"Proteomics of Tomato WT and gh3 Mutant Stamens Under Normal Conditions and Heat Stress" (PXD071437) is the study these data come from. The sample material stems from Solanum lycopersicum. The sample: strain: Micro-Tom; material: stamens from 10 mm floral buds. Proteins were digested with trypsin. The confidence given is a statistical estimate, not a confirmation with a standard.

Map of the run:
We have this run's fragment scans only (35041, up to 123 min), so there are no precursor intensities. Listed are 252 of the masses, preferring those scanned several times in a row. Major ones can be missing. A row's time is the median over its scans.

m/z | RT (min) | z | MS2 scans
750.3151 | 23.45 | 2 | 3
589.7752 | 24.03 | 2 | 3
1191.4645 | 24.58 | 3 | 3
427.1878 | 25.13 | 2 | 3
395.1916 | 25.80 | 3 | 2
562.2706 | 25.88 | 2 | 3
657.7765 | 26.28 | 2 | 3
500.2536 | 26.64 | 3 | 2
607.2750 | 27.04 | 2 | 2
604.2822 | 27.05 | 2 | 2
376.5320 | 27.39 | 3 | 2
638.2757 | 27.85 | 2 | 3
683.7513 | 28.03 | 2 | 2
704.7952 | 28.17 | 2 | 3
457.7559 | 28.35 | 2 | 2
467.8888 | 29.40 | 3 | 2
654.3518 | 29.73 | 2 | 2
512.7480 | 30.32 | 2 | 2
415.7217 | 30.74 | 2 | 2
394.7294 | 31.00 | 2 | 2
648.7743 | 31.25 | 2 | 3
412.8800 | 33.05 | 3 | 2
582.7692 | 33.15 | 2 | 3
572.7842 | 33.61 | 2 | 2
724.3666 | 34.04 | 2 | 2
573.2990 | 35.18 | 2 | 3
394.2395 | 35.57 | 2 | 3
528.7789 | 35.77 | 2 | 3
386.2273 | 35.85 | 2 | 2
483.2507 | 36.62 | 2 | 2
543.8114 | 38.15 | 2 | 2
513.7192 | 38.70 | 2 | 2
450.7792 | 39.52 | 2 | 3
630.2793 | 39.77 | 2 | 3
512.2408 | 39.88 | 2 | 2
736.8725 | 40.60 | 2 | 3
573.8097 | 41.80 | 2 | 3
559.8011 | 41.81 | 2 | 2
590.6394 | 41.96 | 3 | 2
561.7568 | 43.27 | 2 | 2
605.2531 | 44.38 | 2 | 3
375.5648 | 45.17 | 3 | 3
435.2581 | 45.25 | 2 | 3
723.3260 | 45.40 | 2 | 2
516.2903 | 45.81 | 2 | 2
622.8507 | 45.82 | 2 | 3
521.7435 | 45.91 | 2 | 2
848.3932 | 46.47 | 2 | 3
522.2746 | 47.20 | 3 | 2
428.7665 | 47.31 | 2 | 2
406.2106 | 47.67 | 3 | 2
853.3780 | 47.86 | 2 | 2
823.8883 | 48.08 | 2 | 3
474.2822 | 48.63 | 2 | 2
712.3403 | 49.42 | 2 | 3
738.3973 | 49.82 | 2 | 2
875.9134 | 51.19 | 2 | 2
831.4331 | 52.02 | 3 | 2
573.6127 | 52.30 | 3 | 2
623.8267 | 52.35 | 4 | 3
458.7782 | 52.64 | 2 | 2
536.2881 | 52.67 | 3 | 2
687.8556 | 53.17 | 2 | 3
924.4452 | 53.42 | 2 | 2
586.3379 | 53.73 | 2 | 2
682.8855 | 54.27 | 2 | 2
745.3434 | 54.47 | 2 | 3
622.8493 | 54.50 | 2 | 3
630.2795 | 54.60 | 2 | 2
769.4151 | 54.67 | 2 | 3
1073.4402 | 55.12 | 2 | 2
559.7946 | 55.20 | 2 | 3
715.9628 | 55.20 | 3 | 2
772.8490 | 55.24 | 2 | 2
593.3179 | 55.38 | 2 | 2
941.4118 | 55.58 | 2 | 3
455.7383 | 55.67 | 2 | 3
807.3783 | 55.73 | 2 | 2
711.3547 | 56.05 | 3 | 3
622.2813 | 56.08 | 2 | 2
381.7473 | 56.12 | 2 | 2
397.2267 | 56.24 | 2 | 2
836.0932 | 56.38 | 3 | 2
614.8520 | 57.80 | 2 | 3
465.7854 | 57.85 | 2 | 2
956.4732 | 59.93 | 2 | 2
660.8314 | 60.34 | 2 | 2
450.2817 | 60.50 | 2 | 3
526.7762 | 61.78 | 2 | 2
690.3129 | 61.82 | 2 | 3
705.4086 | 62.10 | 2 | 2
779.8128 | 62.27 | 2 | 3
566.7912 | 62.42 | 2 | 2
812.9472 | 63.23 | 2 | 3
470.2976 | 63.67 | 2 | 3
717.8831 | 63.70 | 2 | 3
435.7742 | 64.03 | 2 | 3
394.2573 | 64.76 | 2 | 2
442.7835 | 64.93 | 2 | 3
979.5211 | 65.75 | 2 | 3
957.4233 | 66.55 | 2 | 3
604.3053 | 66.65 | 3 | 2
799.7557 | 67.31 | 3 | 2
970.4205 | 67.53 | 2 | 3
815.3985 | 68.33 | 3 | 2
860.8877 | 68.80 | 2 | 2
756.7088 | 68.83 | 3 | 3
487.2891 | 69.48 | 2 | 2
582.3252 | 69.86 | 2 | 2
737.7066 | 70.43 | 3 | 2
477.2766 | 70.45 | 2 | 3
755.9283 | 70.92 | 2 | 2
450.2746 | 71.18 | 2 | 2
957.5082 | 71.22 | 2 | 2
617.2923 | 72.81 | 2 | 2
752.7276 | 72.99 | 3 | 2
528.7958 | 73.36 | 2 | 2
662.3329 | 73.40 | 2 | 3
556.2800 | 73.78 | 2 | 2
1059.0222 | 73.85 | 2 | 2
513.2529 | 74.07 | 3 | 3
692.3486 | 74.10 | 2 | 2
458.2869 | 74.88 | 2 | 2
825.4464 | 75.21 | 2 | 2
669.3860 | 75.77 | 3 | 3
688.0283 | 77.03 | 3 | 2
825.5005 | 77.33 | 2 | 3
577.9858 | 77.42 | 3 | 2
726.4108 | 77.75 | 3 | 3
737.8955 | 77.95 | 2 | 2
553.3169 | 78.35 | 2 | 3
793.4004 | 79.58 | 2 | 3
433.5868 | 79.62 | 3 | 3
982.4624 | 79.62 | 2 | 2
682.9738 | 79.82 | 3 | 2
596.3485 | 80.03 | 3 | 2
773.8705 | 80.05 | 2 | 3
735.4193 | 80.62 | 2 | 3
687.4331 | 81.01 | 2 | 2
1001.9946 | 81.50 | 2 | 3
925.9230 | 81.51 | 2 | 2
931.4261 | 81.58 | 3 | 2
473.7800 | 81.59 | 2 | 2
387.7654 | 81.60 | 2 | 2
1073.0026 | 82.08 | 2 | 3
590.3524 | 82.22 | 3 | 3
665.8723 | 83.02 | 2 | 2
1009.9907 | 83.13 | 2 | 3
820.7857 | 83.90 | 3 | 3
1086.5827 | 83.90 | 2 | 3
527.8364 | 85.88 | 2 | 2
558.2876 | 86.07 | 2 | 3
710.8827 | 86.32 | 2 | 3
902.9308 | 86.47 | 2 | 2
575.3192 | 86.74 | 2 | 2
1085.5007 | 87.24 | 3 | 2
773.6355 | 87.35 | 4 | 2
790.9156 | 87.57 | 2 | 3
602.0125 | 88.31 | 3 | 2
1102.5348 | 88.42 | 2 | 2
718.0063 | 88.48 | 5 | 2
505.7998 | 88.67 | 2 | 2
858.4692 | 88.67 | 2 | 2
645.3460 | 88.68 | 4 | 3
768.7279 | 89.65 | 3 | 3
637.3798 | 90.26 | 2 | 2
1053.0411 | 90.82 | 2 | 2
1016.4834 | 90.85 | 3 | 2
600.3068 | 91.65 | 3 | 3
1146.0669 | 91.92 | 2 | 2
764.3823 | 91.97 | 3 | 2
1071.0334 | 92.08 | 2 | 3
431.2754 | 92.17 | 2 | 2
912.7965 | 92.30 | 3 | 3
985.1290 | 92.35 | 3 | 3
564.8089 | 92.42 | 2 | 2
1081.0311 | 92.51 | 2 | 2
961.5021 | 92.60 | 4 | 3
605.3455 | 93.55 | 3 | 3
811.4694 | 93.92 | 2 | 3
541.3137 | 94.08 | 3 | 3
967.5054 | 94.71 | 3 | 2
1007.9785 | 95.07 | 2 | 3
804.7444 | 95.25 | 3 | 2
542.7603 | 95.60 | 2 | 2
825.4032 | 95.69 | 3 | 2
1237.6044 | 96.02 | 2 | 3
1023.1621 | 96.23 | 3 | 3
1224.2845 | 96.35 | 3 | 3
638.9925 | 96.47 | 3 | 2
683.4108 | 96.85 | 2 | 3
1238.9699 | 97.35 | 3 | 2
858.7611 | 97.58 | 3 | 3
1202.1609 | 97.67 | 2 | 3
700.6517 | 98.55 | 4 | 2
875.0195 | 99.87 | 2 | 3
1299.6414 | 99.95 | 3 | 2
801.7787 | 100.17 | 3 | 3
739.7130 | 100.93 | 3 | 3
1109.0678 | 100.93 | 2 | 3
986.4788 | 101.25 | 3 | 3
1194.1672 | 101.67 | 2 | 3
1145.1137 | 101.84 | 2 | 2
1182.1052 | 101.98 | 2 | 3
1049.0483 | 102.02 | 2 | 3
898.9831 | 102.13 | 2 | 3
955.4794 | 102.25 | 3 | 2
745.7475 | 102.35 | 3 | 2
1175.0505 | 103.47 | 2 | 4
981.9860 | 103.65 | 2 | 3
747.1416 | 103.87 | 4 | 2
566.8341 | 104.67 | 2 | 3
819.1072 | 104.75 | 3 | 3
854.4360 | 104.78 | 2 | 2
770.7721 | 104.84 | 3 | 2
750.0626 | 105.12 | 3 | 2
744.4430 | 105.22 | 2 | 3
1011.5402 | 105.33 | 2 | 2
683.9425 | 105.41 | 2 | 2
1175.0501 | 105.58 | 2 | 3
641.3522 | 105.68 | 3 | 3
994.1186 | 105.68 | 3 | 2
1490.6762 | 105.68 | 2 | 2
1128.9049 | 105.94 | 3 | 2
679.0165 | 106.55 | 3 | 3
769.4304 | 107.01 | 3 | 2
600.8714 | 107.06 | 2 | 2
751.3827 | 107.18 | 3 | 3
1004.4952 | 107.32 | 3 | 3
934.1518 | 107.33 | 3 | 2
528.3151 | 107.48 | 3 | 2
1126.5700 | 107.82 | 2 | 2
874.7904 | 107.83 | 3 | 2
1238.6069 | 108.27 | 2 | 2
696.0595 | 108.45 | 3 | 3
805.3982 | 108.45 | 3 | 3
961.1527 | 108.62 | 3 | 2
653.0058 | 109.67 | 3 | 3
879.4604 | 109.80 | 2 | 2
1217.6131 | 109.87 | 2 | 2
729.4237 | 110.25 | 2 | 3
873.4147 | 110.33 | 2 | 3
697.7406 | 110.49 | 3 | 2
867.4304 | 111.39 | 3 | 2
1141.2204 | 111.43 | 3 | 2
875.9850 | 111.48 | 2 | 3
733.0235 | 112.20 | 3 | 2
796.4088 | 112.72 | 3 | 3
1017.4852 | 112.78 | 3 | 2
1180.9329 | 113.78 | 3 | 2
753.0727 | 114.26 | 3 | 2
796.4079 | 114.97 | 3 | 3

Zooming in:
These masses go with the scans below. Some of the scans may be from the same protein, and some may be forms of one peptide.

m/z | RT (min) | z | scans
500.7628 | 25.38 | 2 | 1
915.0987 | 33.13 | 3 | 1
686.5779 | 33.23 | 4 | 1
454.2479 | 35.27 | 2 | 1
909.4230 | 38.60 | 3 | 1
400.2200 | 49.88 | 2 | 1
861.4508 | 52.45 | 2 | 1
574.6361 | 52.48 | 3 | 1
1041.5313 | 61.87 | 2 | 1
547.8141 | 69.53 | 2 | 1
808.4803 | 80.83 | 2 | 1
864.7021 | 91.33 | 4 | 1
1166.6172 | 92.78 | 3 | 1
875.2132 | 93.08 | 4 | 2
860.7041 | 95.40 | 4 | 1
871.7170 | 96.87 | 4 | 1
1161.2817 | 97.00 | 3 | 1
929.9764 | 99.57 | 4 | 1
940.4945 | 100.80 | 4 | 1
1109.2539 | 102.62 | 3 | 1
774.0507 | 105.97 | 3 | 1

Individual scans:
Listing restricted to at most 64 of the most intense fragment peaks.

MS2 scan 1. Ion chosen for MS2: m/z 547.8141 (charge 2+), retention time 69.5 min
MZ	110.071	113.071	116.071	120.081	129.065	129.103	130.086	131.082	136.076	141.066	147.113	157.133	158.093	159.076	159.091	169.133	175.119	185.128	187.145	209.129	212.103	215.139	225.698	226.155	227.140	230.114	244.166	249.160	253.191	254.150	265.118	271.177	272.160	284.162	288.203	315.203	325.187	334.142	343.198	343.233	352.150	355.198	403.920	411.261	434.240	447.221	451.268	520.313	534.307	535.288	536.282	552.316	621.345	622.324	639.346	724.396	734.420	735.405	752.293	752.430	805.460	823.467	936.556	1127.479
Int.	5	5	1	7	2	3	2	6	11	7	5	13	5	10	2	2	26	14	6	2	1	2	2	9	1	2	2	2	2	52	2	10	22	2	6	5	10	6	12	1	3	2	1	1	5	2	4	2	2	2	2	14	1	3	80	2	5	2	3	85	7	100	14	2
Annotated peaks:
| m/z | ion |
|---|---|
| 175.119 | y1 |
| 288.203 | y2 |
| 451.268 | y3 |
| 552.316 | y4 |
| 639.346 | y5 |
| 752.430 | y6 |
| 823.467 | y7 |
| 936.556 | y8 |
| 159.076 | b2 |
| 272.160 | b3 |
| 343.198 | b4 |
| 158.093 | y1-NH3 |
| 271.177 | y2-NH3 |
| 434.240 | y3-NH3 |
| 534.307 | y4-H2O |
| 535.288 | y4-NH3 |
| 622.324 | y5-NH3 |
| 734.420 | y6-H2O |
| 735.405 | y6-NH3 |
| 805.460 | y7-H2O |
| 141.066 | b2-H2O |
| 254.150 | b3-H2O |
| 325.187 | b4-H2O |
| 131.082 | a2 |
| 244.166 | a3 |
| 315.203 | a4 |
| 157.133 | int. IA-CO |
| 185.128 | int. IA |
| 187.145 | int. TI-CO |
| 215.139 | int. TI |
| 265.118 | int. TY |
| 334.142 | int. STY-H2O |
| 352.150 | int. STY |
| 136.076 | imm Y |
Best hit: GTIALSTYLR (almost certain, 99%)
Source protein: 60S ribosomal protein L21 (LOC101257121, A0A3Q7IJQ0)

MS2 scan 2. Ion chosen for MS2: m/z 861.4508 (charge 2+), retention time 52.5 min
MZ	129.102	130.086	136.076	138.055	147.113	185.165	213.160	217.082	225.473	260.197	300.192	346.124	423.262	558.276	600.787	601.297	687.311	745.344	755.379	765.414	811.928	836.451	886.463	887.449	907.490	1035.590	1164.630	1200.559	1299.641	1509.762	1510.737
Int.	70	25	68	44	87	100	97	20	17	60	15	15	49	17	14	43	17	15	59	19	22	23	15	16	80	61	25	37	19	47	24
Annotated peaks:
| m/z | ion |
|---|---|
| 147.113 | y1 |
| 260.197 | y2 |
| 423.262 | y3 |
| 765.414 | y6 |
| 836.451 | y7 |
| 907.490 | y8 |
| 1035.590 | y9 |
| 1164.630 | y10 |
| 1509.762 | y13 |
| 755.379 | y13²⁺ |
| 811.928 | y14²⁺ |
| 213.160 | b2 |
| 300.192 | b3 |
| 558.276 | b5 |
| 687.311 | b6 |
| 886.463 | b8 |
| 1200.559 | b11 |
| 600.787 | b11²⁺ |
| 1299.641 | b12 |
| 129.102 | y1-H2O |
| 130.086 | y1-NH3 |
| 185.165 | a2 |
| 217.082 | int. SE |
| 346.124 | int. SEE |
| 136.076 | imm Y |
Best hit: VLSEEEKAAENVYIK (almost certain, 99%)
Source protein: Uncharacterized protein (LOC101261389, A0A3Q7IZU0)

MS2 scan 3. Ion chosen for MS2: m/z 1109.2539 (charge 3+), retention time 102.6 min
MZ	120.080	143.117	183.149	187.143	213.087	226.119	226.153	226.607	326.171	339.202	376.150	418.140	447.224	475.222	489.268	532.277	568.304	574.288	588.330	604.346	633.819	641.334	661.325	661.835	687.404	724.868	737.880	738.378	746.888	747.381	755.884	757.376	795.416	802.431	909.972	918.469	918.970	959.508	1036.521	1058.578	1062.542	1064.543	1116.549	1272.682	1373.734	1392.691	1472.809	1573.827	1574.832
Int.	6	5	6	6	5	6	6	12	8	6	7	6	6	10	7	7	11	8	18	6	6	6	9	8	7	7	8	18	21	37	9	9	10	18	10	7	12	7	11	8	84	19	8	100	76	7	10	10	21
Annotated peaks:
| m/z | ion |
|---|---|
| 489.268 | y4 |
| 588.330 | y5 |
| 687.404 | y6 |
| 802.431 | y7 |
| 1062.542 | y9 |
| 1272.682 | y11 |
| 1373.734 | y12 |
| 1472.809 | y13 |
| 1573.827 | y14 |
| 226.119 | b2 |
| 339.202 | b3 |
| 641.334 | b12²⁺ |
| 755.884 | b15²⁺ |
| 604.346 | b6-NH3 |
| 1036.521 | b10-NH3 |
| 568.304 | b11-NH3²⁺ |
| 661.325 | b13-NH3²⁺ |
| 1392.691 | b14-NH3 |
| 746.888 | b15-H2O²⁺ |
| 747.381 | b15-NH3²⁺ |
| 918.469 | b18-H2O²⁺ |
| 918.970 | b18-NH3²⁺ |
| 226.153 | int. PK |
| 376.150 | int. PYD |
| 574.288 | int. PYDVV |
| 120.080 | imm F |
Best hit: QPLGPKPGFMVEGATLETVTPIPYDVVNDLK (highly likely, 90%)
Source protein: 60S ribosomal protein L21 (LOC101257121, A0A3Q7IJQ0)

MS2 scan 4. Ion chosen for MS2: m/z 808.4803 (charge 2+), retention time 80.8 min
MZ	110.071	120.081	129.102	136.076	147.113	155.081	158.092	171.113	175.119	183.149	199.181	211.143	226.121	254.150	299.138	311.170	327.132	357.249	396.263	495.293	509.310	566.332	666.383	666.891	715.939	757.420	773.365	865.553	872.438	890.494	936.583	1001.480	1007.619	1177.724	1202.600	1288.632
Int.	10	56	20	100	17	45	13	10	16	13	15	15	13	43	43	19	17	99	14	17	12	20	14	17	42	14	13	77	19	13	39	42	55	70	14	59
Annotated peaks:
| m/z | ion |
|---|---|
| 147.113 | y1 |
| 357.249 | y3 |
| 865.553 | y8 |
| 936.583 | y9 |
| 1007.619 | y10 |
| 1177.724 | y12 |
| 715.939 | y15²⁺ |
| 129.102 | y1-H2O |
| 158.092 | a2 |
| 254.150 | int. PGV |
| 311.170 | int. PGVG |
| 495.293 | int. PGVGLA |
| 509.310 | int. PQIGI |
Best hit: NAPGVGLAAPQIGIPLK (highly likely, 90%)
Source protein: Peptide deformylase 1A, chloroplastic (PDF1A, Q9FUZ0)

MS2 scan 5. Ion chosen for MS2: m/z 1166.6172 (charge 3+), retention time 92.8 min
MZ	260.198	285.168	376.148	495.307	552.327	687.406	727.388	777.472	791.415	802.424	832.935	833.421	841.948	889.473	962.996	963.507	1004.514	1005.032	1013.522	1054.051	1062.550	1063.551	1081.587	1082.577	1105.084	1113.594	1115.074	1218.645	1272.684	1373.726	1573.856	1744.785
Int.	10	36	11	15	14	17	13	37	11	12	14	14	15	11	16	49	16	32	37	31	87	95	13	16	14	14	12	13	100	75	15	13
Compared with scan 3, the neutral mass is about 172.09 Da heavier. Recurring here: that scan's y6, y7, y9, y11, y12 and y14. Shifted by that mass, divided by the ion's charge: scan 3's b12²⁺ to 727.388 (b13²⁺ here).
Annotated peaks:
| m/z | ion |
|---|---|
| 260.198 | y2 |
| 687.406 | y6 |
| 802.424 | y7 |
| 1062.550 | y9 |
| 1272.684 | y11 |
| 1373.726 | y12 |
| 1573.856 | y14 |
| 285.168 | b2 |
| 495.307 | b4 |
| 552.327 | b5 |
| 777.472 | b7 |
| 727.388 | b13²⁺ |
| 791.415 | b15²⁺ |
| 841.948 | b16²⁺ |
| 962.996 | b18²⁺ |
| 1013.522 | b19²⁺ |
| 1113.594 | b21²⁺ |
| 1218.645 | b23²⁺ |
| 832.935 | b16-H2O²⁺ |
| 833.421 | b16-NH3²⁺ |
| 889.473 | b17-H2O²⁺ |
| 1004.514 | b19-H2O²⁺ |
| 1054.051 | b20-H2O²⁺ |
| 1105.084 | b21-NH3²⁺ |
| 376.148 | int. PYD |
| 1063.551 | y9 13C |
Best hit: RQPLGPKPGFM[Oxidation]VEGATLETVTPIPYDVVNDLK (highly likely, 90%)
Source protein: 60S ribosomal protein L21 (LOC101257121, A0A3Q7IJQ0)

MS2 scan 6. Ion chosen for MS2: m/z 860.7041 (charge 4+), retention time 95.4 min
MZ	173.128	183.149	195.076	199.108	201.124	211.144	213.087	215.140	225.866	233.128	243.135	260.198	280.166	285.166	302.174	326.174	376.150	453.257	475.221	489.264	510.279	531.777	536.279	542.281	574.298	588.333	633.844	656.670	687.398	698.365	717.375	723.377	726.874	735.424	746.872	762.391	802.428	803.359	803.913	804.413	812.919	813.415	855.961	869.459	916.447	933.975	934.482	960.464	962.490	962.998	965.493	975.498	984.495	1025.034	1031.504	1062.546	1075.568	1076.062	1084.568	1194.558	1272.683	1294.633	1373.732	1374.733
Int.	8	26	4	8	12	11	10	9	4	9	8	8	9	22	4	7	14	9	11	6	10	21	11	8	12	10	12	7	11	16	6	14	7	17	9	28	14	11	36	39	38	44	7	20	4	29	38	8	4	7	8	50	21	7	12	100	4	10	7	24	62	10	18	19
Annotated peaks:
| m/z | ion |
|---|---|
| 260.198 | y2 |
| 489.264 | y4 |
| 588.333 | y5 |
| 687.398 | y6 |
| 802.428 | y7 |
| 965.493 | y8 |
| 1062.546 | y9 |
| 531.777 | y9²⁺ |
| 1272.683 | y11 |
| 1373.732 | y12 |
| 285.166 | b2 |
| 453.257 | b4 |
| 510.279 | b5 |
| 735.424 | b7 |
| 633.844 | b12²⁺ |
| 698.365 | b13²⁺ |
| 726.874 | b14²⁺ |
| 762.391 | b15²⁺ |
| 812.919 | b16²⁺ |
| 542.281 | b16³⁺ |
| 869.459 | b17²⁺ |
| 933.975 | b18²⁺ |
| 984.495 | b19²⁺ |
| 656.670 | b19³⁺ |
| 1084.568 | b21²⁺ |
| 723.377 | b21³⁺ |
| 803.913 | b16-H2O²⁺ |
| 804.413 | b16-NH3²⁺ |
| 975.498 | b19-H2O²⁺ |
| 1025.034 | b20-H2O²⁺ |
| 1075.568 | b21-H2O²⁺ |
| 1076.062 | b21-NH3²⁺ |
| 173.128 | int. TV-CO |
| 183.149 | int. PI-CO |
| 199.108 | int. TP |
| 201.124 | int. TV |
| 211.144 | int. PI |
| 215.140 | int. TL |
| 243.135 | int. LE |
| 302.174 | int. TVT |
| 376.150 | int. PYD |
| 475.221 | int. PYDV |
| 813.415 | b16²⁺ 13C |
| 934.482 | b18²⁺ 13C |
| 1374.733 | y12 13C |
Best hit: RQPAGPKPGFMVEGATLETVTPIPYDVVNDLK (almost certain, 99%)
Source protein: a variant or close relative of 60S ribosomal protein L21 (LOC101257121, A0A3Q7IJQ0)

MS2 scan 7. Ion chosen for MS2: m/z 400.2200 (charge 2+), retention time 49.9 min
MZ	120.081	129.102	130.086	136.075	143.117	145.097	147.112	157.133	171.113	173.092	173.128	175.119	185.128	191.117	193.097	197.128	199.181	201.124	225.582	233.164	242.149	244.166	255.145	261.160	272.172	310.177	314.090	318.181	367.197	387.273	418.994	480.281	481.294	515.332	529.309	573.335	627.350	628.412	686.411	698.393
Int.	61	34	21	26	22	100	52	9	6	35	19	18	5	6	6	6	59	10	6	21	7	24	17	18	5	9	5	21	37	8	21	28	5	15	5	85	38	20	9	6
Annotated peaks:
| m/z | ion |
|---|---|
| 147.112 | y1 |
| 627.350 | y5 |
| 698.393 | y6 |
| 173.092 | b2 |
| 129.102 | y1-H2O |
| 130.086 | y1-NH3 |
| 145.097 | a2 |
Best hit: TATEHLK (about even, 40%)
Source protein: DUF7963 domain-containing protein (LOC101248359, A0A3Q7FFY1), if the peptide is right

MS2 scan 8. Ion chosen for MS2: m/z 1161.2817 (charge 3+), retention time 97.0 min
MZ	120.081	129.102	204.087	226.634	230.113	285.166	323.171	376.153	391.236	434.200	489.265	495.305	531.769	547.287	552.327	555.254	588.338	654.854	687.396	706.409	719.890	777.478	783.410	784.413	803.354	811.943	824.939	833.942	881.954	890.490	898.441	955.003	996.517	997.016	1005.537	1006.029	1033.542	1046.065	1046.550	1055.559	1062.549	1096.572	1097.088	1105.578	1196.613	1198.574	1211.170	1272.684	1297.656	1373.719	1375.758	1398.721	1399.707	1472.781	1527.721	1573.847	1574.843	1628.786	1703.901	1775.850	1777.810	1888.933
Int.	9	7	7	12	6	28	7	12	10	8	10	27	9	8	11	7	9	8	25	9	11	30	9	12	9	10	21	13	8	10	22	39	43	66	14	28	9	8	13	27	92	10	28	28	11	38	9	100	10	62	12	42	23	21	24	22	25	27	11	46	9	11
Compared with scan 5, the neutral mass is about 16.01 Da lighter. Recurring here: that scan's b4, b5, b7, y6, y9, y11, y12 and y14. Moved by the same mass, divided by the ion's charge: scan 5's b15²⁺ to 783.410, b16²⁺ to 833.942, b18²⁺ to 955.003, b19²⁺ to 1005.537, b21²⁺ to 1105.578.
Annotated peaks:
| m/z | ion |
|---|---|
| 489.265 | y4 |
| 588.338 | y5 |
| 687.396 | y6 |
| 1062.549 | y9 |
| 531.769 | y9²⁺ |
| 1272.684 | y11 |
| 1373.719 | y12 |
| 1472.781 | y13 |
| 1573.847 | y14 |
| 285.166 | b2 |
| 495.305 | b4 |
| 552.327 | b5 |
| 777.478 | b7 |
| 654.854 | b12²⁺ |
| 783.410 | b15²⁺ |
| 833.942 | b16²⁺ |
| 890.490 | b17²⁺ |
| 955.003 | b18²⁺ |
| 1005.537 | b19²⁺ |
| 1105.578 | b21²⁺ |
| 129.102 | y1-H2O |
| 784.413 | y7-H2O |
| 824.939 | b16-H2O²⁺ |
| 881.954 | b17-NH3²⁺ |
| 996.517 | b19-H2O²⁺ |
| 997.016 | b19-NH3²⁺ |
| 1046.065 | b20-H2O²⁺ |
| 1046.550 | b20-NH3²⁺ |
| 1096.572 | b21-H2O²⁺ |
| 1097.088 | b21-NH3²⁺ |
| 230.113 | int. GAT |
| 376.153 | int. PYD |
| 120.081 | imm F |
| 1574.843 | y14 13C |
Best hit: RQPLGPKPGFMVEGATLETVTPIPYDVVNDLK (almost certain, 99%)
Source protein: 60S ribosomal protein L21 (LOC101257121, A0A3Q7IJQ0)
Probably mixed in: FGTQIFTETVSNVDFSASPFK/2 at m/z 1161.57, with y3 391.236, b4 434.200, b5 547.287, y11 1198.574, y15 1628.786, y16 1775.850, y17 1888.933

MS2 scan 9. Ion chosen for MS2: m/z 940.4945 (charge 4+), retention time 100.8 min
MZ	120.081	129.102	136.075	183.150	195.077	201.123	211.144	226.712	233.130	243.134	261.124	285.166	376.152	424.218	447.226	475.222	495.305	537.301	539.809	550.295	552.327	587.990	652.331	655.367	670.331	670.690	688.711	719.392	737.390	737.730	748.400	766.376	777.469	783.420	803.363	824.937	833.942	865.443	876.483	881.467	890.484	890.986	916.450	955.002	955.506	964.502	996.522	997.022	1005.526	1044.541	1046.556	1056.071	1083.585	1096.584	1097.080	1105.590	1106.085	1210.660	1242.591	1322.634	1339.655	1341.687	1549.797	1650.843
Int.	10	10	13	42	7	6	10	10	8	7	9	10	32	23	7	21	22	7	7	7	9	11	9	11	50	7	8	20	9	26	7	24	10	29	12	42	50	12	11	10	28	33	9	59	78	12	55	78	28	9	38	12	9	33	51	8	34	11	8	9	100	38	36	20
Compared with scan 8, the neutral mass is about 277.13 Da heavier. Shared peaks include scan 8's b5, b7, b15²⁺, b16²⁺, b17²⁺, b18²⁺, b19²⁺ and b21²⁺. Moved by the same mass, divided by the ion's charge: that scan's y4 to 766.376 (y7 here), y5 to 865.443 (y8 here), y6 to 964.502 (y9 here), y9 to 1339.655 (y12 here), y9²⁺ to 670.331 (y12²⁺ here).
Annotated peaks:
| m/z | ion |
|---|---|
| 424.218 | y4 |
| 537.301 | y5 |
| 652.331 | y6 |
| 766.376 | y7 |
| 865.443 | y8 |
| 964.502 | y9 |
| 1242.591 | y11 |
| 1339.655 | y12 |
| 670.331 | y12²⁺ |
| 1549.797 | y14 |
| 1650.843 | y15 |
| 285.166 | b2 |
| 495.305 | b4 |
| 552.327 | b5 |
| 777.469 | b7 |
| 539.809 | b10²⁺ |
| 719.392 | b13²⁺ |
| 783.420 | b15²⁺ |
| 833.942 | b16²⁺ |
| 890.484 | b17²⁺ |
| 955.002 | b18²⁺ |
| 1005.526 | b19²⁺ |
| 670.690 | b19³⁺ |
| 1105.590 | b21²⁺ |
| 737.390 | b21³⁺ |
| 1210.660 | b23²⁺ |
| 1322.634 | y12-NH3 |
| 824.937 | b16-H2O²⁺ |
| 881.467 | b17-H2O²⁺ |
| 996.522 | b19-H2O²⁺ |
| 997.022 | b19-NH3²⁺ |
| 1046.556 | b20-NH3²⁺ |
| 1096.584 | b21-H2O²⁺ |
| 1097.080 | b21-NH3²⁺ |
| 183.150 | int. PL-CO |
| 201.123 | int. TV |
| 211.144 | int. PL |
| 233.130 | int. PY-CO |
| 243.134 | int. LE |
| 261.124 | int. PY |
| 376.152 | int. PYD |
| 475.222 | int. PYDV |
| 120.081 | imm F |
| 136.075 | imm Y |
| 890.986 | b17²⁺ 13C |
| 955.506 | b18²⁺ 13C |
Best hit: RQPLGPKPGFMVEGATLETVTPIPYDVVNDLKGGY (almost certain, 99%)
Source protein: 60S ribosomal protein L21 (LOC101257121, A0A3Q7IJQ0)

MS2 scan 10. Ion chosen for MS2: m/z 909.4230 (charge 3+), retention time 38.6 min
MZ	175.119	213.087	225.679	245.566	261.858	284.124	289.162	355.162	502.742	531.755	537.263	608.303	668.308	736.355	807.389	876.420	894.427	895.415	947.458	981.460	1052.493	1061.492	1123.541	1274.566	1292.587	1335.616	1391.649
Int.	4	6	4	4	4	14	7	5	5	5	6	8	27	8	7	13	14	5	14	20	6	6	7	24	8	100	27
Annotated peaks:
| m/z | ion |
|---|---|
| 175.119 | y1 |
| 537.263 | y5 |
| 608.303 | y6 |
| 736.355 | y7 |
| 807.389 | y8 |
| 894.427 | y9 |
| 981.460 | y10 |
| 1052.493 | y11 |
| 1123.541 | y12 |
| 1335.616 | y14 |
| 668.308 | y14²⁺ |
| 876.420 | b9 |
| 947.458 | b10 |
| 502.742 | b11²⁺ |
| 1061.492 | b12 |
| 1292.587 | b15 |
| 1391.649 | b16 |
| 1274.566 | b15-H2O |
| 213.087 | int. PD |
| 284.124 | int. PGE |
| 355.162 | int. PDAA |
Best hit: [Gln->pyro-Glu]-QGPKPGEQAAGGSGSVPDAASSAQASSTSR (almost certain, 99%)
Source protein: Uncharacterized protein (LOC101261389, A0A3Q7IZU0)

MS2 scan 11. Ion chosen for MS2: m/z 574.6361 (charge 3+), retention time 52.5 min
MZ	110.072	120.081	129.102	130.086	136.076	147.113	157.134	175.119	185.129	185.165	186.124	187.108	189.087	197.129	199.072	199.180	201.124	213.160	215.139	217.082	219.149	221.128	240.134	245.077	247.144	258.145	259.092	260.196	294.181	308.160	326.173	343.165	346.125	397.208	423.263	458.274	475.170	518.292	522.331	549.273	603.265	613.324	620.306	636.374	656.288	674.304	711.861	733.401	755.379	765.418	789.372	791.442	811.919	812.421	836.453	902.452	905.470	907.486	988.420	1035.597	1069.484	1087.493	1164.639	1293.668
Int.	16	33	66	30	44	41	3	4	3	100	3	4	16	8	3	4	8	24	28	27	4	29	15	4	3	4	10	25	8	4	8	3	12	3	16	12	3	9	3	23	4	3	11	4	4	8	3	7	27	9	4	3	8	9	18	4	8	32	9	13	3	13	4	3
Same neutral mass as scan 2, in a different charge state and at about the same time. The peaks in common include scan 2's y3, y6, y7, y8, y9, y10, y13²⁺ and y14²⁺.
Annotated peaks:
| m/z | ion |
|---|---|
| 147.113 | y1 |
| 260.196 | y2 |
| 423.263 | y3 |
| 522.331 | y4 |
| 636.374 | y5 |
| 765.418 | y6 |
| 836.453 | y7 |
| 907.486 | y8 |
| 1035.597 | y9 |
| 518.292 | y9²⁺ |
| 1164.639 | y10 |
| 1293.668 | y11 |
| 711.861 | y12²⁺ |
| 755.379 | y13²⁺ |
| 811.919 | y14²⁺ |
| 213.160 | b2 |
| 129.102 | y1-H2O |
| 130.086 | y1-NH3 |
| 185.165 | a2 |
| 189.087 | int. SE-CO |
| 199.072 | int. SE-H2O |
| 201.124 | int. LS |
| 217.082 | int. SE |
| 240.134 | int. EK-H2O |
| 258.145 | int. EK |
| 259.092 | int. EE |
| 343.165 | int. ENV |
| 346.125 | int. SEE |
| 475.170 | int. SEEE |
| 136.076 | imm Y |
| 812.421 | y14²⁺ 13C |
Best hit: VLSEEEKAAENVYIK (almost certain, 99%)
Source protein: Uncharacterized protein (LOC101261389, A0A3Q7IZU0)

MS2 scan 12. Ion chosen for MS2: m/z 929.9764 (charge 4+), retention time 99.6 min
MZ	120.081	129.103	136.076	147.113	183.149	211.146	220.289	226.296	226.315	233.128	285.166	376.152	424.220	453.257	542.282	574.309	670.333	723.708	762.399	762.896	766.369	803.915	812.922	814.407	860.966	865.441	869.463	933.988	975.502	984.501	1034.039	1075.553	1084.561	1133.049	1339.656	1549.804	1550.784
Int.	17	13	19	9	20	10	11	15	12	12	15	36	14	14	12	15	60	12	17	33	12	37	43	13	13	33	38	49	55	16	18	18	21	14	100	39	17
Relative to scan 6, the neutral mass is about 277.09 Da heavier. Recurring here: that scan's b4, b15²⁺, b16²⁺, b16³⁺, b17²⁺, b18²⁺, b19²⁺ and b21²⁺. Moved by the same mass, divided by the ion's charge: scan 6's y4 to 766.369 (y7 here), y5 to 865.441 (y8 here), y9 to 1339.656 (y12 here), y9²⁺ to 670.333 (y12²⁺ here), y11 to 1549.804 (y14 here).
Annotated peaks:
| m/z | ion |
|---|---|
| 424.220 | y4 |
| 766.369 | y7 |
| 865.441 | y8 |
| 1339.656 | y12 |
| 670.333 | y12²⁺ |
| 1549.804 | y14 |
| 285.166 | b2 |
| 453.257 | b4 |
| 762.399 | b15²⁺ |
| 812.922 | b16²⁺ |
| 542.282 | b16³⁺ |
| 869.463 | b17²⁺ |
| 933.988 | b18²⁺ |
| 984.501 | b19²⁺ |
| 1034.039 | b20²⁺ |
| 1084.561 | b21²⁺ |
| 803.915 | b16-H2O²⁺ |
| 975.502 | b19-H2O²⁺ |
| 1075.553 | b21-H2O²⁺ |
| 183.149 | int. PI-CO |
| 211.146 | int. PI |
| 376.152 | int. PYD |
| 120.081 | imm F |
| 136.076 | imm Y |
Best hit: RQPAGPKPGFMVEGATLETVTPIPYDVVNDLKGGY (highly likely, 90%)
Source protein: a variant or close relative of 60S ribosomal protein L21 (LOC101257121, A0A3Q7IJQ0)

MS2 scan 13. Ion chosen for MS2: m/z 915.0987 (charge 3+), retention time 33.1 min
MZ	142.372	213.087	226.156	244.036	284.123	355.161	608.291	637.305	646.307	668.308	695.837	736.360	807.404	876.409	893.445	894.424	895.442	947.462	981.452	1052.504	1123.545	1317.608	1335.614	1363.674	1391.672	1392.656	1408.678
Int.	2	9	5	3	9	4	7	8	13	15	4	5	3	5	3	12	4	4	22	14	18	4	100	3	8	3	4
Compared with scan 10, the neutral mass is about 17.03 Da heavier. Recurring here: scan 10's y7, y8, y9, y10, y11, y12, y14 and y14²⁺. Moved by the same mass: that scan's b9 to 893.445, b16 to 1408.678.
Annotated peaks:
| m/z | ion |
|---|---|
| 608.291 | y6 |
| 736.360 | y7 |
| 807.404 | y8 |
| 894.424 | y9 |
| 981.452 | y10 |
| 1052.504 | y11 |
| 1123.545 | y12 |
| 1335.614 | y14 |
| 668.308 | y14²⁺ |
| 893.445 | b9 |
| 1408.678 | b16 |
| 1317.608 | y14-H2O |
| 876.409 | b9-NH3 |
| 947.462 | b10-NH3 |
| 646.307 | b15-H2O²⁺ |
| 1391.672 | b16-NH3 |
| 695.837 | b16-H2O²⁺ |
| 213.087 | int. PD |
| 226.156 | int. PK |
| 284.123 | int. PGE |
| 355.161 | int. PDAA |
Best hit: QGPKPGEQAAGGSGSVPDAASSAQASSTSR (highly likely, 90%)
Source protein: Uncharacterized protein (LOC101261389, A0A3Q7IZU0)

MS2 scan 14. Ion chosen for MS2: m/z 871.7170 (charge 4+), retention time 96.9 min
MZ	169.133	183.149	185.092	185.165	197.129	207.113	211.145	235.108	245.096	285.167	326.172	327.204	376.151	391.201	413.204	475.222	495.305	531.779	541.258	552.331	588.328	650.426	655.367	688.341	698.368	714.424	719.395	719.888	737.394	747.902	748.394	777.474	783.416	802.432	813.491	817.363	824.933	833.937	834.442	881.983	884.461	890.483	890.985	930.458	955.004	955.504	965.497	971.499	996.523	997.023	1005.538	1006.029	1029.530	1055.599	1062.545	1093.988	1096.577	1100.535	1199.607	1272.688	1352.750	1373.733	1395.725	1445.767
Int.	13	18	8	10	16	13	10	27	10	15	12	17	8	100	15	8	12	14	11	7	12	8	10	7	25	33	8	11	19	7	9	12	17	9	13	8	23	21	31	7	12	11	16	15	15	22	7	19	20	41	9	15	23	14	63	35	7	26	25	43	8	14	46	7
Annotated peaks:
| m/z | ion |
|---|---|
| 802.432 | y7 |
| 965.497 | y8 |
| 1062.545 | y9 |
| 531.779 | y9²⁺ |
| 1272.688 | y11 |
| 1373.733 | y12 |
| 996.523 | y28³⁺ |
| 285.167 | b2 |
| 495.305 | b4 |
| 552.331 | b5 |
| 777.474 | b7 |
| 719.395 | b13²⁺ |
| 747.902 | b14²⁺ |
| 783.416 | b15²⁺ |
| 833.937 | b16²⁺ |
| 890.483 | b17²⁺ |
| 955.004 | b18²⁺ |
| 1005.538 | b19²⁺ |
| 737.394 | b21³⁺ |
| 824.933 | b16-H2O²⁺ |
| 997.023 | b19-NH3²⁺ |
| 1096.577 | b21-H2O²⁺ |
| 376.151 | int. PYD |
| 475.222 | int. PYDV |
| 834.442 | b16²⁺ 13C |
| 890.985 | b17²⁺ 13C |
| 955.504 | b18²⁺ 13C |
Best hit: RQPLGPKPGFMVEGATLETVTPIPYDVVNDLK isolated at M+2 (almost certain, 99%)
Source protein: 60S ribosomal protein L21 (LOC101257121, A0A3Q7IJQ0)

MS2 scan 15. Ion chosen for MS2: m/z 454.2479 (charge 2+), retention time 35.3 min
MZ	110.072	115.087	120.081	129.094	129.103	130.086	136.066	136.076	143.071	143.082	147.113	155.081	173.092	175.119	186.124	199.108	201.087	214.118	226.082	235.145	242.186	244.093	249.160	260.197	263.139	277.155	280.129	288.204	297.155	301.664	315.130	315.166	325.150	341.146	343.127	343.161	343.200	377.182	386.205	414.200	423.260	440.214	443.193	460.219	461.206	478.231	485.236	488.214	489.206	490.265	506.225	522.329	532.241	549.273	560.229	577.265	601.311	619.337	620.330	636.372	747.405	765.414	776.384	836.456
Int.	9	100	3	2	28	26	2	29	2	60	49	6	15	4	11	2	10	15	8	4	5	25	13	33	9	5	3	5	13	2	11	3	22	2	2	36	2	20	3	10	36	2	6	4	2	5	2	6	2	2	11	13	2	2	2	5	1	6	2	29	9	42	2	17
Against scan 11, the neutral mass is about 814.41 Da lighter. The peaks in common include that scan's y1, y2, y3, y4, y5, y6 and y7.
Annotated peaks:
| m/z | ion |
|---|---|
| 147.113 | y1 |
| 260.197 | y2 |
| 423.260 | y3 |
| 522.329 | y4 |
| 636.372 | y5 |
| 765.414 | y6 |
| 836.456 | y7 |
| 143.082 | b2 |
| 485.236 | b5 |
| 129.103 | y1-H2O |
| 130.086 | y1-NH3 |
| 242.186 | y2-H2O |
| 747.405 | y6-H2O |
| 115.087 | a2 |
| 173.092 | int. AE-CO |
| 186.124 | int. NV-CO |
| 201.087 | int. AE |
| 214.118 | int. NV |
| 226.082 | int. EN-H2O |
| 235.145 | int. VY-CO |
| 244.093 | int. EN |
| 249.160 | int. YI-CO |
| 263.139 | int. VY |
| 277.155 | int. YI |
| 315.130 | int. AEN |
| 325.150 | int. ENV-H2O |
| 343.161 | int. ENV |
| 377.182 | int. NVY |
| 414.200 | int. AENV |
| 490.265 | int. NVYI |
| 506.225 | int. ENVY |
| 136.076 | imm Y |
Best hit: AAENVYIK (almost certain, 99%)
Source protein: Uncharacterized protein (LOC101261389, A0A3Q7IZU0)

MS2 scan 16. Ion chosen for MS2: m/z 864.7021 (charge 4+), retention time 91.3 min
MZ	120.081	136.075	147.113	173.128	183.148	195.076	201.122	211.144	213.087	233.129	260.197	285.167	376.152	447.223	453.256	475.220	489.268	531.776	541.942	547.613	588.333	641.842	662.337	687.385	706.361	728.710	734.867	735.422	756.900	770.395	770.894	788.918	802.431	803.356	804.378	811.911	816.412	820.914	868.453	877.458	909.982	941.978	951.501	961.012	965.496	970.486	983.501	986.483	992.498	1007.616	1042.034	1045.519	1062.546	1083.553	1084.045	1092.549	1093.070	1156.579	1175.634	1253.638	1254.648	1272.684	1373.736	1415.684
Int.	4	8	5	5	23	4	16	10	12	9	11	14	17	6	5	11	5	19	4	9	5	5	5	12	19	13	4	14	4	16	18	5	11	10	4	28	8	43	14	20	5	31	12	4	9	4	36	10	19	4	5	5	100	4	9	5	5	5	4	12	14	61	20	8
Compared with scan 6, this peptide measures about 15.99 Da heavier. Shared peaks include scan 6's y4, y5, y7, y8, y9, y9²⁺, y11 and y12. Moved by the same mass, divided by the ion's charge: scan 6's b12²⁺ to 641.842, b13²⁺ to 706.361, b14²⁺ to 734.867, b15²⁺ to 770.395, b16²⁺ to 820.914.
Annotated peaks:
| m/z | ion |
|---|---|
| 147.113 | y1 |
| 260.197 | y2 |
| 489.268 | y4 |
| 588.333 | y5 |
| 802.431 | y7 |
| 965.496 | y8 |
| 1062.546 | y9 |
| 531.776 | y9²⁺ |
| 1175.634 | y10 |
| 1272.684 | y11 |
| 1373.736 | y12 |
| 285.167 | b2 |
| 453.256 | b4 |
| 735.422 | b7 |
| 641.842 | b12²⁺ |
| 706.361 | b13²⁺ |
| 734.867 | b14²⁺ |
| 770.395 | b15²⁺ |
| 820.914 | b16²⁺ |
| 547.613 | b16³⁺ |
| 877.458 | b17²⁺ |
| 941.978 | b18²⁺ |
| 992.498 | b19²⁺ |
| 1042.034 | b20²⁺ |
| 1092.549 | b21²⁺ |
| 728.710 | b21³⁺ |
| 1045.519 | y9-NH3 |
| 811.911 | b16-H2O²⁺ |
| 868.453 | b17-H2O²⁺ |
| 983.501 | b19-H2O²⁺ |
| 1083.553 | b21-H2O²⁺ |
| 1084.045 | b21-NH3²⁺ |
| 173.128 | int. TV-CO |
| 183.148 | int. PI-CO |
| 201.122 | int. TV |
| 211.144 | int. PI |
| 376.152 | int. M[Oxidation]VE |
| 475.220 | int. PYDV |
| 120.081 | imm F |
| 136.075 | imm Y |
| 770.894 | b15²⁺ 13C |
Best hit: RQPAGPKPGFM[Oxidation]VEGATLETVTPIPYDVVNDLK (almost certain, 99%)
Source protein: a variant or close relative of 60S ribosomal protein L21 (LOC101257121, A0A3Q7IJQ0)

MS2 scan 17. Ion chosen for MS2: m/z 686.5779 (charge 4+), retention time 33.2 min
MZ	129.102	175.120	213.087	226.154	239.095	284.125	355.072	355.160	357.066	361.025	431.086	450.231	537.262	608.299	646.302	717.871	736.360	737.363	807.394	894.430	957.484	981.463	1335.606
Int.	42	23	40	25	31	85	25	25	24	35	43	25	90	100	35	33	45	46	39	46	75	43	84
The same neutral mass as scan 13, in a different charge state and at about the same time. The peaks in common include scan 13's y6, y7, y8, y9, y10 and y14.
Annotated peaks:
| m/z | ion |
|---|---|
| 175.120 | y1 |
| 450.231 | y4 |
| 537.262 | y5 |
| 608.299 | y6 |
| 736.360 | y7 |
| 807.394 | y8 |
| 894.430 | y9 |
| 981.463 | y10 |
| 1335.606 | y14 |
| 646.302 | b15-H2O²⁺ |
| 213.087 | int. PD |
| 226.154 | int. PK |
| 284.125 | int. PGE |
| 355.160 | int. PDAA |
Best hit: QGPKPGEQAAGGSGSVPDAASSAQASSTSR (highly likely, 90%)
Source protein: Uncharacterized protein (LOC101261389, A0A3Q7IZU0)

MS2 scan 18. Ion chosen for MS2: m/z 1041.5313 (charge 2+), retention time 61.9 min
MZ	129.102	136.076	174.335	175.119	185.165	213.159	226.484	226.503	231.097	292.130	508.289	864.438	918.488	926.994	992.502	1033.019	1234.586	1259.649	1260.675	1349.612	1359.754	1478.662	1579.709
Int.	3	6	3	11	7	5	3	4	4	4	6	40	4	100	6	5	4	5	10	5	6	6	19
Annotated peaks: -
Best hit: no reliable match

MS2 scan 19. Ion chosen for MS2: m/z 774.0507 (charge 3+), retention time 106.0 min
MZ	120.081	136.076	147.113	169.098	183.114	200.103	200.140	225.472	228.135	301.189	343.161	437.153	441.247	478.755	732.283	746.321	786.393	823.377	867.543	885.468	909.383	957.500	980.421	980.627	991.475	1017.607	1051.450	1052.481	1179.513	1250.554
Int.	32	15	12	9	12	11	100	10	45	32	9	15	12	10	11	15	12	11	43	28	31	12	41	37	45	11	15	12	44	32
Annotated peaks: -
Best hit: unknown

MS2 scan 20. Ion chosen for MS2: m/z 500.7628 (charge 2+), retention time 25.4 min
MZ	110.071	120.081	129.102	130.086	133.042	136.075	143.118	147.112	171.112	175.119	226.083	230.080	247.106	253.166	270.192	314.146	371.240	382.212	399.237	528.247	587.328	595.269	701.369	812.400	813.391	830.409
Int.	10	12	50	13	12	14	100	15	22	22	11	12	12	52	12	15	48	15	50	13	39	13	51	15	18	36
Annotated peaks:
| m/z | ion |
|---|---|
| 175.119 | y1 |
| 587.328 | y5 |
| 701.369 | y6 |
| 830.409 | y7 |
| 171.112 | b2 |
| 812.400 | y7-H2O |
| 813.391 | y7-NH3 |
| 143.118 | a2 |
Best hit: GLENGQVQR (highly likely, 95%)
Source protein: Amino acid transporter transmembrane domain-containing protein (LOC101252966, A0A3Q7JCH6)

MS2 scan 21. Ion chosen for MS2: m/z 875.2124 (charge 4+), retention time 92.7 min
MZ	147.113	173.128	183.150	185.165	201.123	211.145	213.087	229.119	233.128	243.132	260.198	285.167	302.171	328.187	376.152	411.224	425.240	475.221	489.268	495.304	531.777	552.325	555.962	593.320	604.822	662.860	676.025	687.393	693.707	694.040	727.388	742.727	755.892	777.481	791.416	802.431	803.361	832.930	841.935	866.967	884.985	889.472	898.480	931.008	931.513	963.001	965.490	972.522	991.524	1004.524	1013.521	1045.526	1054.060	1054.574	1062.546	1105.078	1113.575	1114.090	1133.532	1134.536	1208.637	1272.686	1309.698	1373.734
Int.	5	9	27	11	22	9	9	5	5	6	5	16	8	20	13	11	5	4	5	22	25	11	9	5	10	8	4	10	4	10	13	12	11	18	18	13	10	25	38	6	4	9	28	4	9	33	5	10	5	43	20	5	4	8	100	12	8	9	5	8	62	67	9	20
The same neutral mass as scan 5, at another charge and at about the same time. The peaks in common include scan 5's b18²⁺, b19²⁺, b21²⁺, y2, y7, y9, y11 and y12.
Annotated peaks:
| m/z | ion |
|---|---|
| 147.113 | y1 |
| 260.198 | y2 |
| 489.268 | y4 |
| 802.431 | y7 |
| 965.490 | y8 |
| 1062.546 | y9 |
| 531.777 | y9²⁺ |
| 1272.686 | y11 |
| 1373.734 | y12 |
| 285.167 | b2 |
| 495.304 | b4 |
| 552.325 | b5 |
| 777.481 | b7 |
| 662.860 | b12²⁺ |
| 727.388 | b13²⁺ |
| 755.892 | b14²⁺ |
| 791.416 | b15²⁺ |
| 841.935 | b16²⁺ |
| 898.480 | b17²⁺ |
| 963.001 | b18²⁺ |
| 1013.521 | b19²⁺ |
| 676.025 | b19³⁺ |
| 1113.575 | b21²⁺ |
| 742.727 | b21³⁺ |
| 1045.526 | y9-NH3 |
| 1208.637 | b11-NH3 |
| 604.822 | b11-NH3²⁺ |
| 832.930 | b16-H2O²⁺ |
| 889.472 | b17-H2O²⁺ |
| 1004.524 | b19-H2O²⁺ |
| 1054.060 | b20-H2O²⁺ |
| 1105.078 | b21-NH3²⁺ |
| 173.128 | int. TV-CO |
| 183.150 | int. PL-CO |
| 201.123 | int. TV |
| 211.145 | int. PL |
| 229.119 | int. VE |
| 243.132 | int. LE |
| 302.171 | int. TVT |
| 376.152 | int. M[Oxidation]VE |
| 475.221 | int. PYDV |
Best hit: RQPLGPKPGFM[Oxidation]VEGATLETVTPIPYDVVNDLK (almost certain, 99%)
Source protein: 60S ribosomal protein L21 (LOC101257121, A0A3Q7IJQ0)

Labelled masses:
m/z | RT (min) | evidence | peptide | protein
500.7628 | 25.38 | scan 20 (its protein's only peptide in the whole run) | GLENGQVQR | Amino acid transporter transmembrane domain-containing protein (A0A3Q7JCH6) (rests on one peptide)
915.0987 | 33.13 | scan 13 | QGPKPGEQAAGGSGSVPDAASSAQASSTSR | Uncharacterized protein (A0A3Q7IZU0)
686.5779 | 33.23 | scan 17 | QGPKPGEQAAGGSGSVPDAASSAQASSTSR | Uncharacterized protein (A0A3Q7IZU0)
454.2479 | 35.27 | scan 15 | AAENVYIK | Uncharacterized protein (A0A3Q7IZU0)
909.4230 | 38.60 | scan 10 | [Gln->pyro-Glu]-QGPKPGEQAAGGSGSVPDAASSAQASSTSR | Uncharacterized protein (A0A3Q7IZU0)
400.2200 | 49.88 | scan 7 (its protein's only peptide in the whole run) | TATEHLK (only a guess) | DUF7963 domain-containing protein (A0A3Q7FFY1), if the peptide is right (rests on one peptide)
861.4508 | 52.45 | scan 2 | VLSEEEKAAENVYIK | Uncharacterized protein (A0A3Q7IZU0)
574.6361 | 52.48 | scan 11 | VLSEEEKAAENVYIK | Uncharacterized protein (A0A3Q7IZU0)
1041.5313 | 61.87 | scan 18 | unknown | -
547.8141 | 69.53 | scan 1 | GTIALSTYLR | 60S ribosomal protein L21 (A0A3Q7IJQ0)
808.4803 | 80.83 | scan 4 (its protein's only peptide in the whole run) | NAPGVGLAAPQIGIPLK | PDF1A (rests on one peptide)
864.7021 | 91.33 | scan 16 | RQPAGPKPGFM[Oxidation]VEGATLETVTPIPYDVVNDLK | a variant or close relative of 60S ribosomal protein L21 (A0A3Q7IJQ0)
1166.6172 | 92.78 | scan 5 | RQPLGPKPGFM[Oxidation]VEGATLETVTPIPYDVVNDLK | 60S ribosomal protein L21 (A0A3Q7IJQ0)
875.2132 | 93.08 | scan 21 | RQPLGPKPGFM[Oxidation]VEGATLETVTPIPYDVVNDLK | 60S ribosomal protein L21 (A0A3Q7IJQ0)
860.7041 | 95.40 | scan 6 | RQPAGPKPGFMVEGATLETVTPIPYDVVNDLK | a variant or close relative of 60S ribosomal protein L21 (A0A3Q7IJQ0)
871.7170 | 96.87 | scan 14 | RQPLGPKPGFMVEGATLETVTPIPYDVVNDLK isolated at M+2 | 60S ribosomal protein L21 (A0A3Q7IJQ0)
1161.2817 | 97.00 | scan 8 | RQPLGPKPGFMVEGATLETVTPIPYDVVNDLK | 60S ribosomal protein L21 (A0A3Q7IJQ0)
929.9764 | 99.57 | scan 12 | RQPAGPKPGFMVEGATLETVTPIPYDVVNDLKGGY | a variant or close relative of 60S ribosomal protein L21 (A0A3Q7IJQ0)
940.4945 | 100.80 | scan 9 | RQPLGPKPGFMVEGATLETVTPIPYDVVNDLKGGY | 60S ribosomal protein L21 (A0A3Q7IJQ0)
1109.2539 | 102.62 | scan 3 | QPLGPKPGFMVEGATLETVTPIPYDVVNDLK | 60S ribosomal protein L21 (A0A3Q7IJQ0)
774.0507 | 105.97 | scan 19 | unknown | -

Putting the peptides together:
- Scans 1, 3, 5, 6, 8, 9, 12, 14, 16 and 21: 6 peptides of 60S ribosomal protein L21 (LOC101257121, A0A3Q7IJQ0) or of its close relatives.
- Scans 2, 10, 11, 13, 15 and 17: 3 peptides of Uncharacterized protein (LOC101261389, A0A3Q7IZU0). These scans cover residues 30-44 and 57-86 of its 124 residues.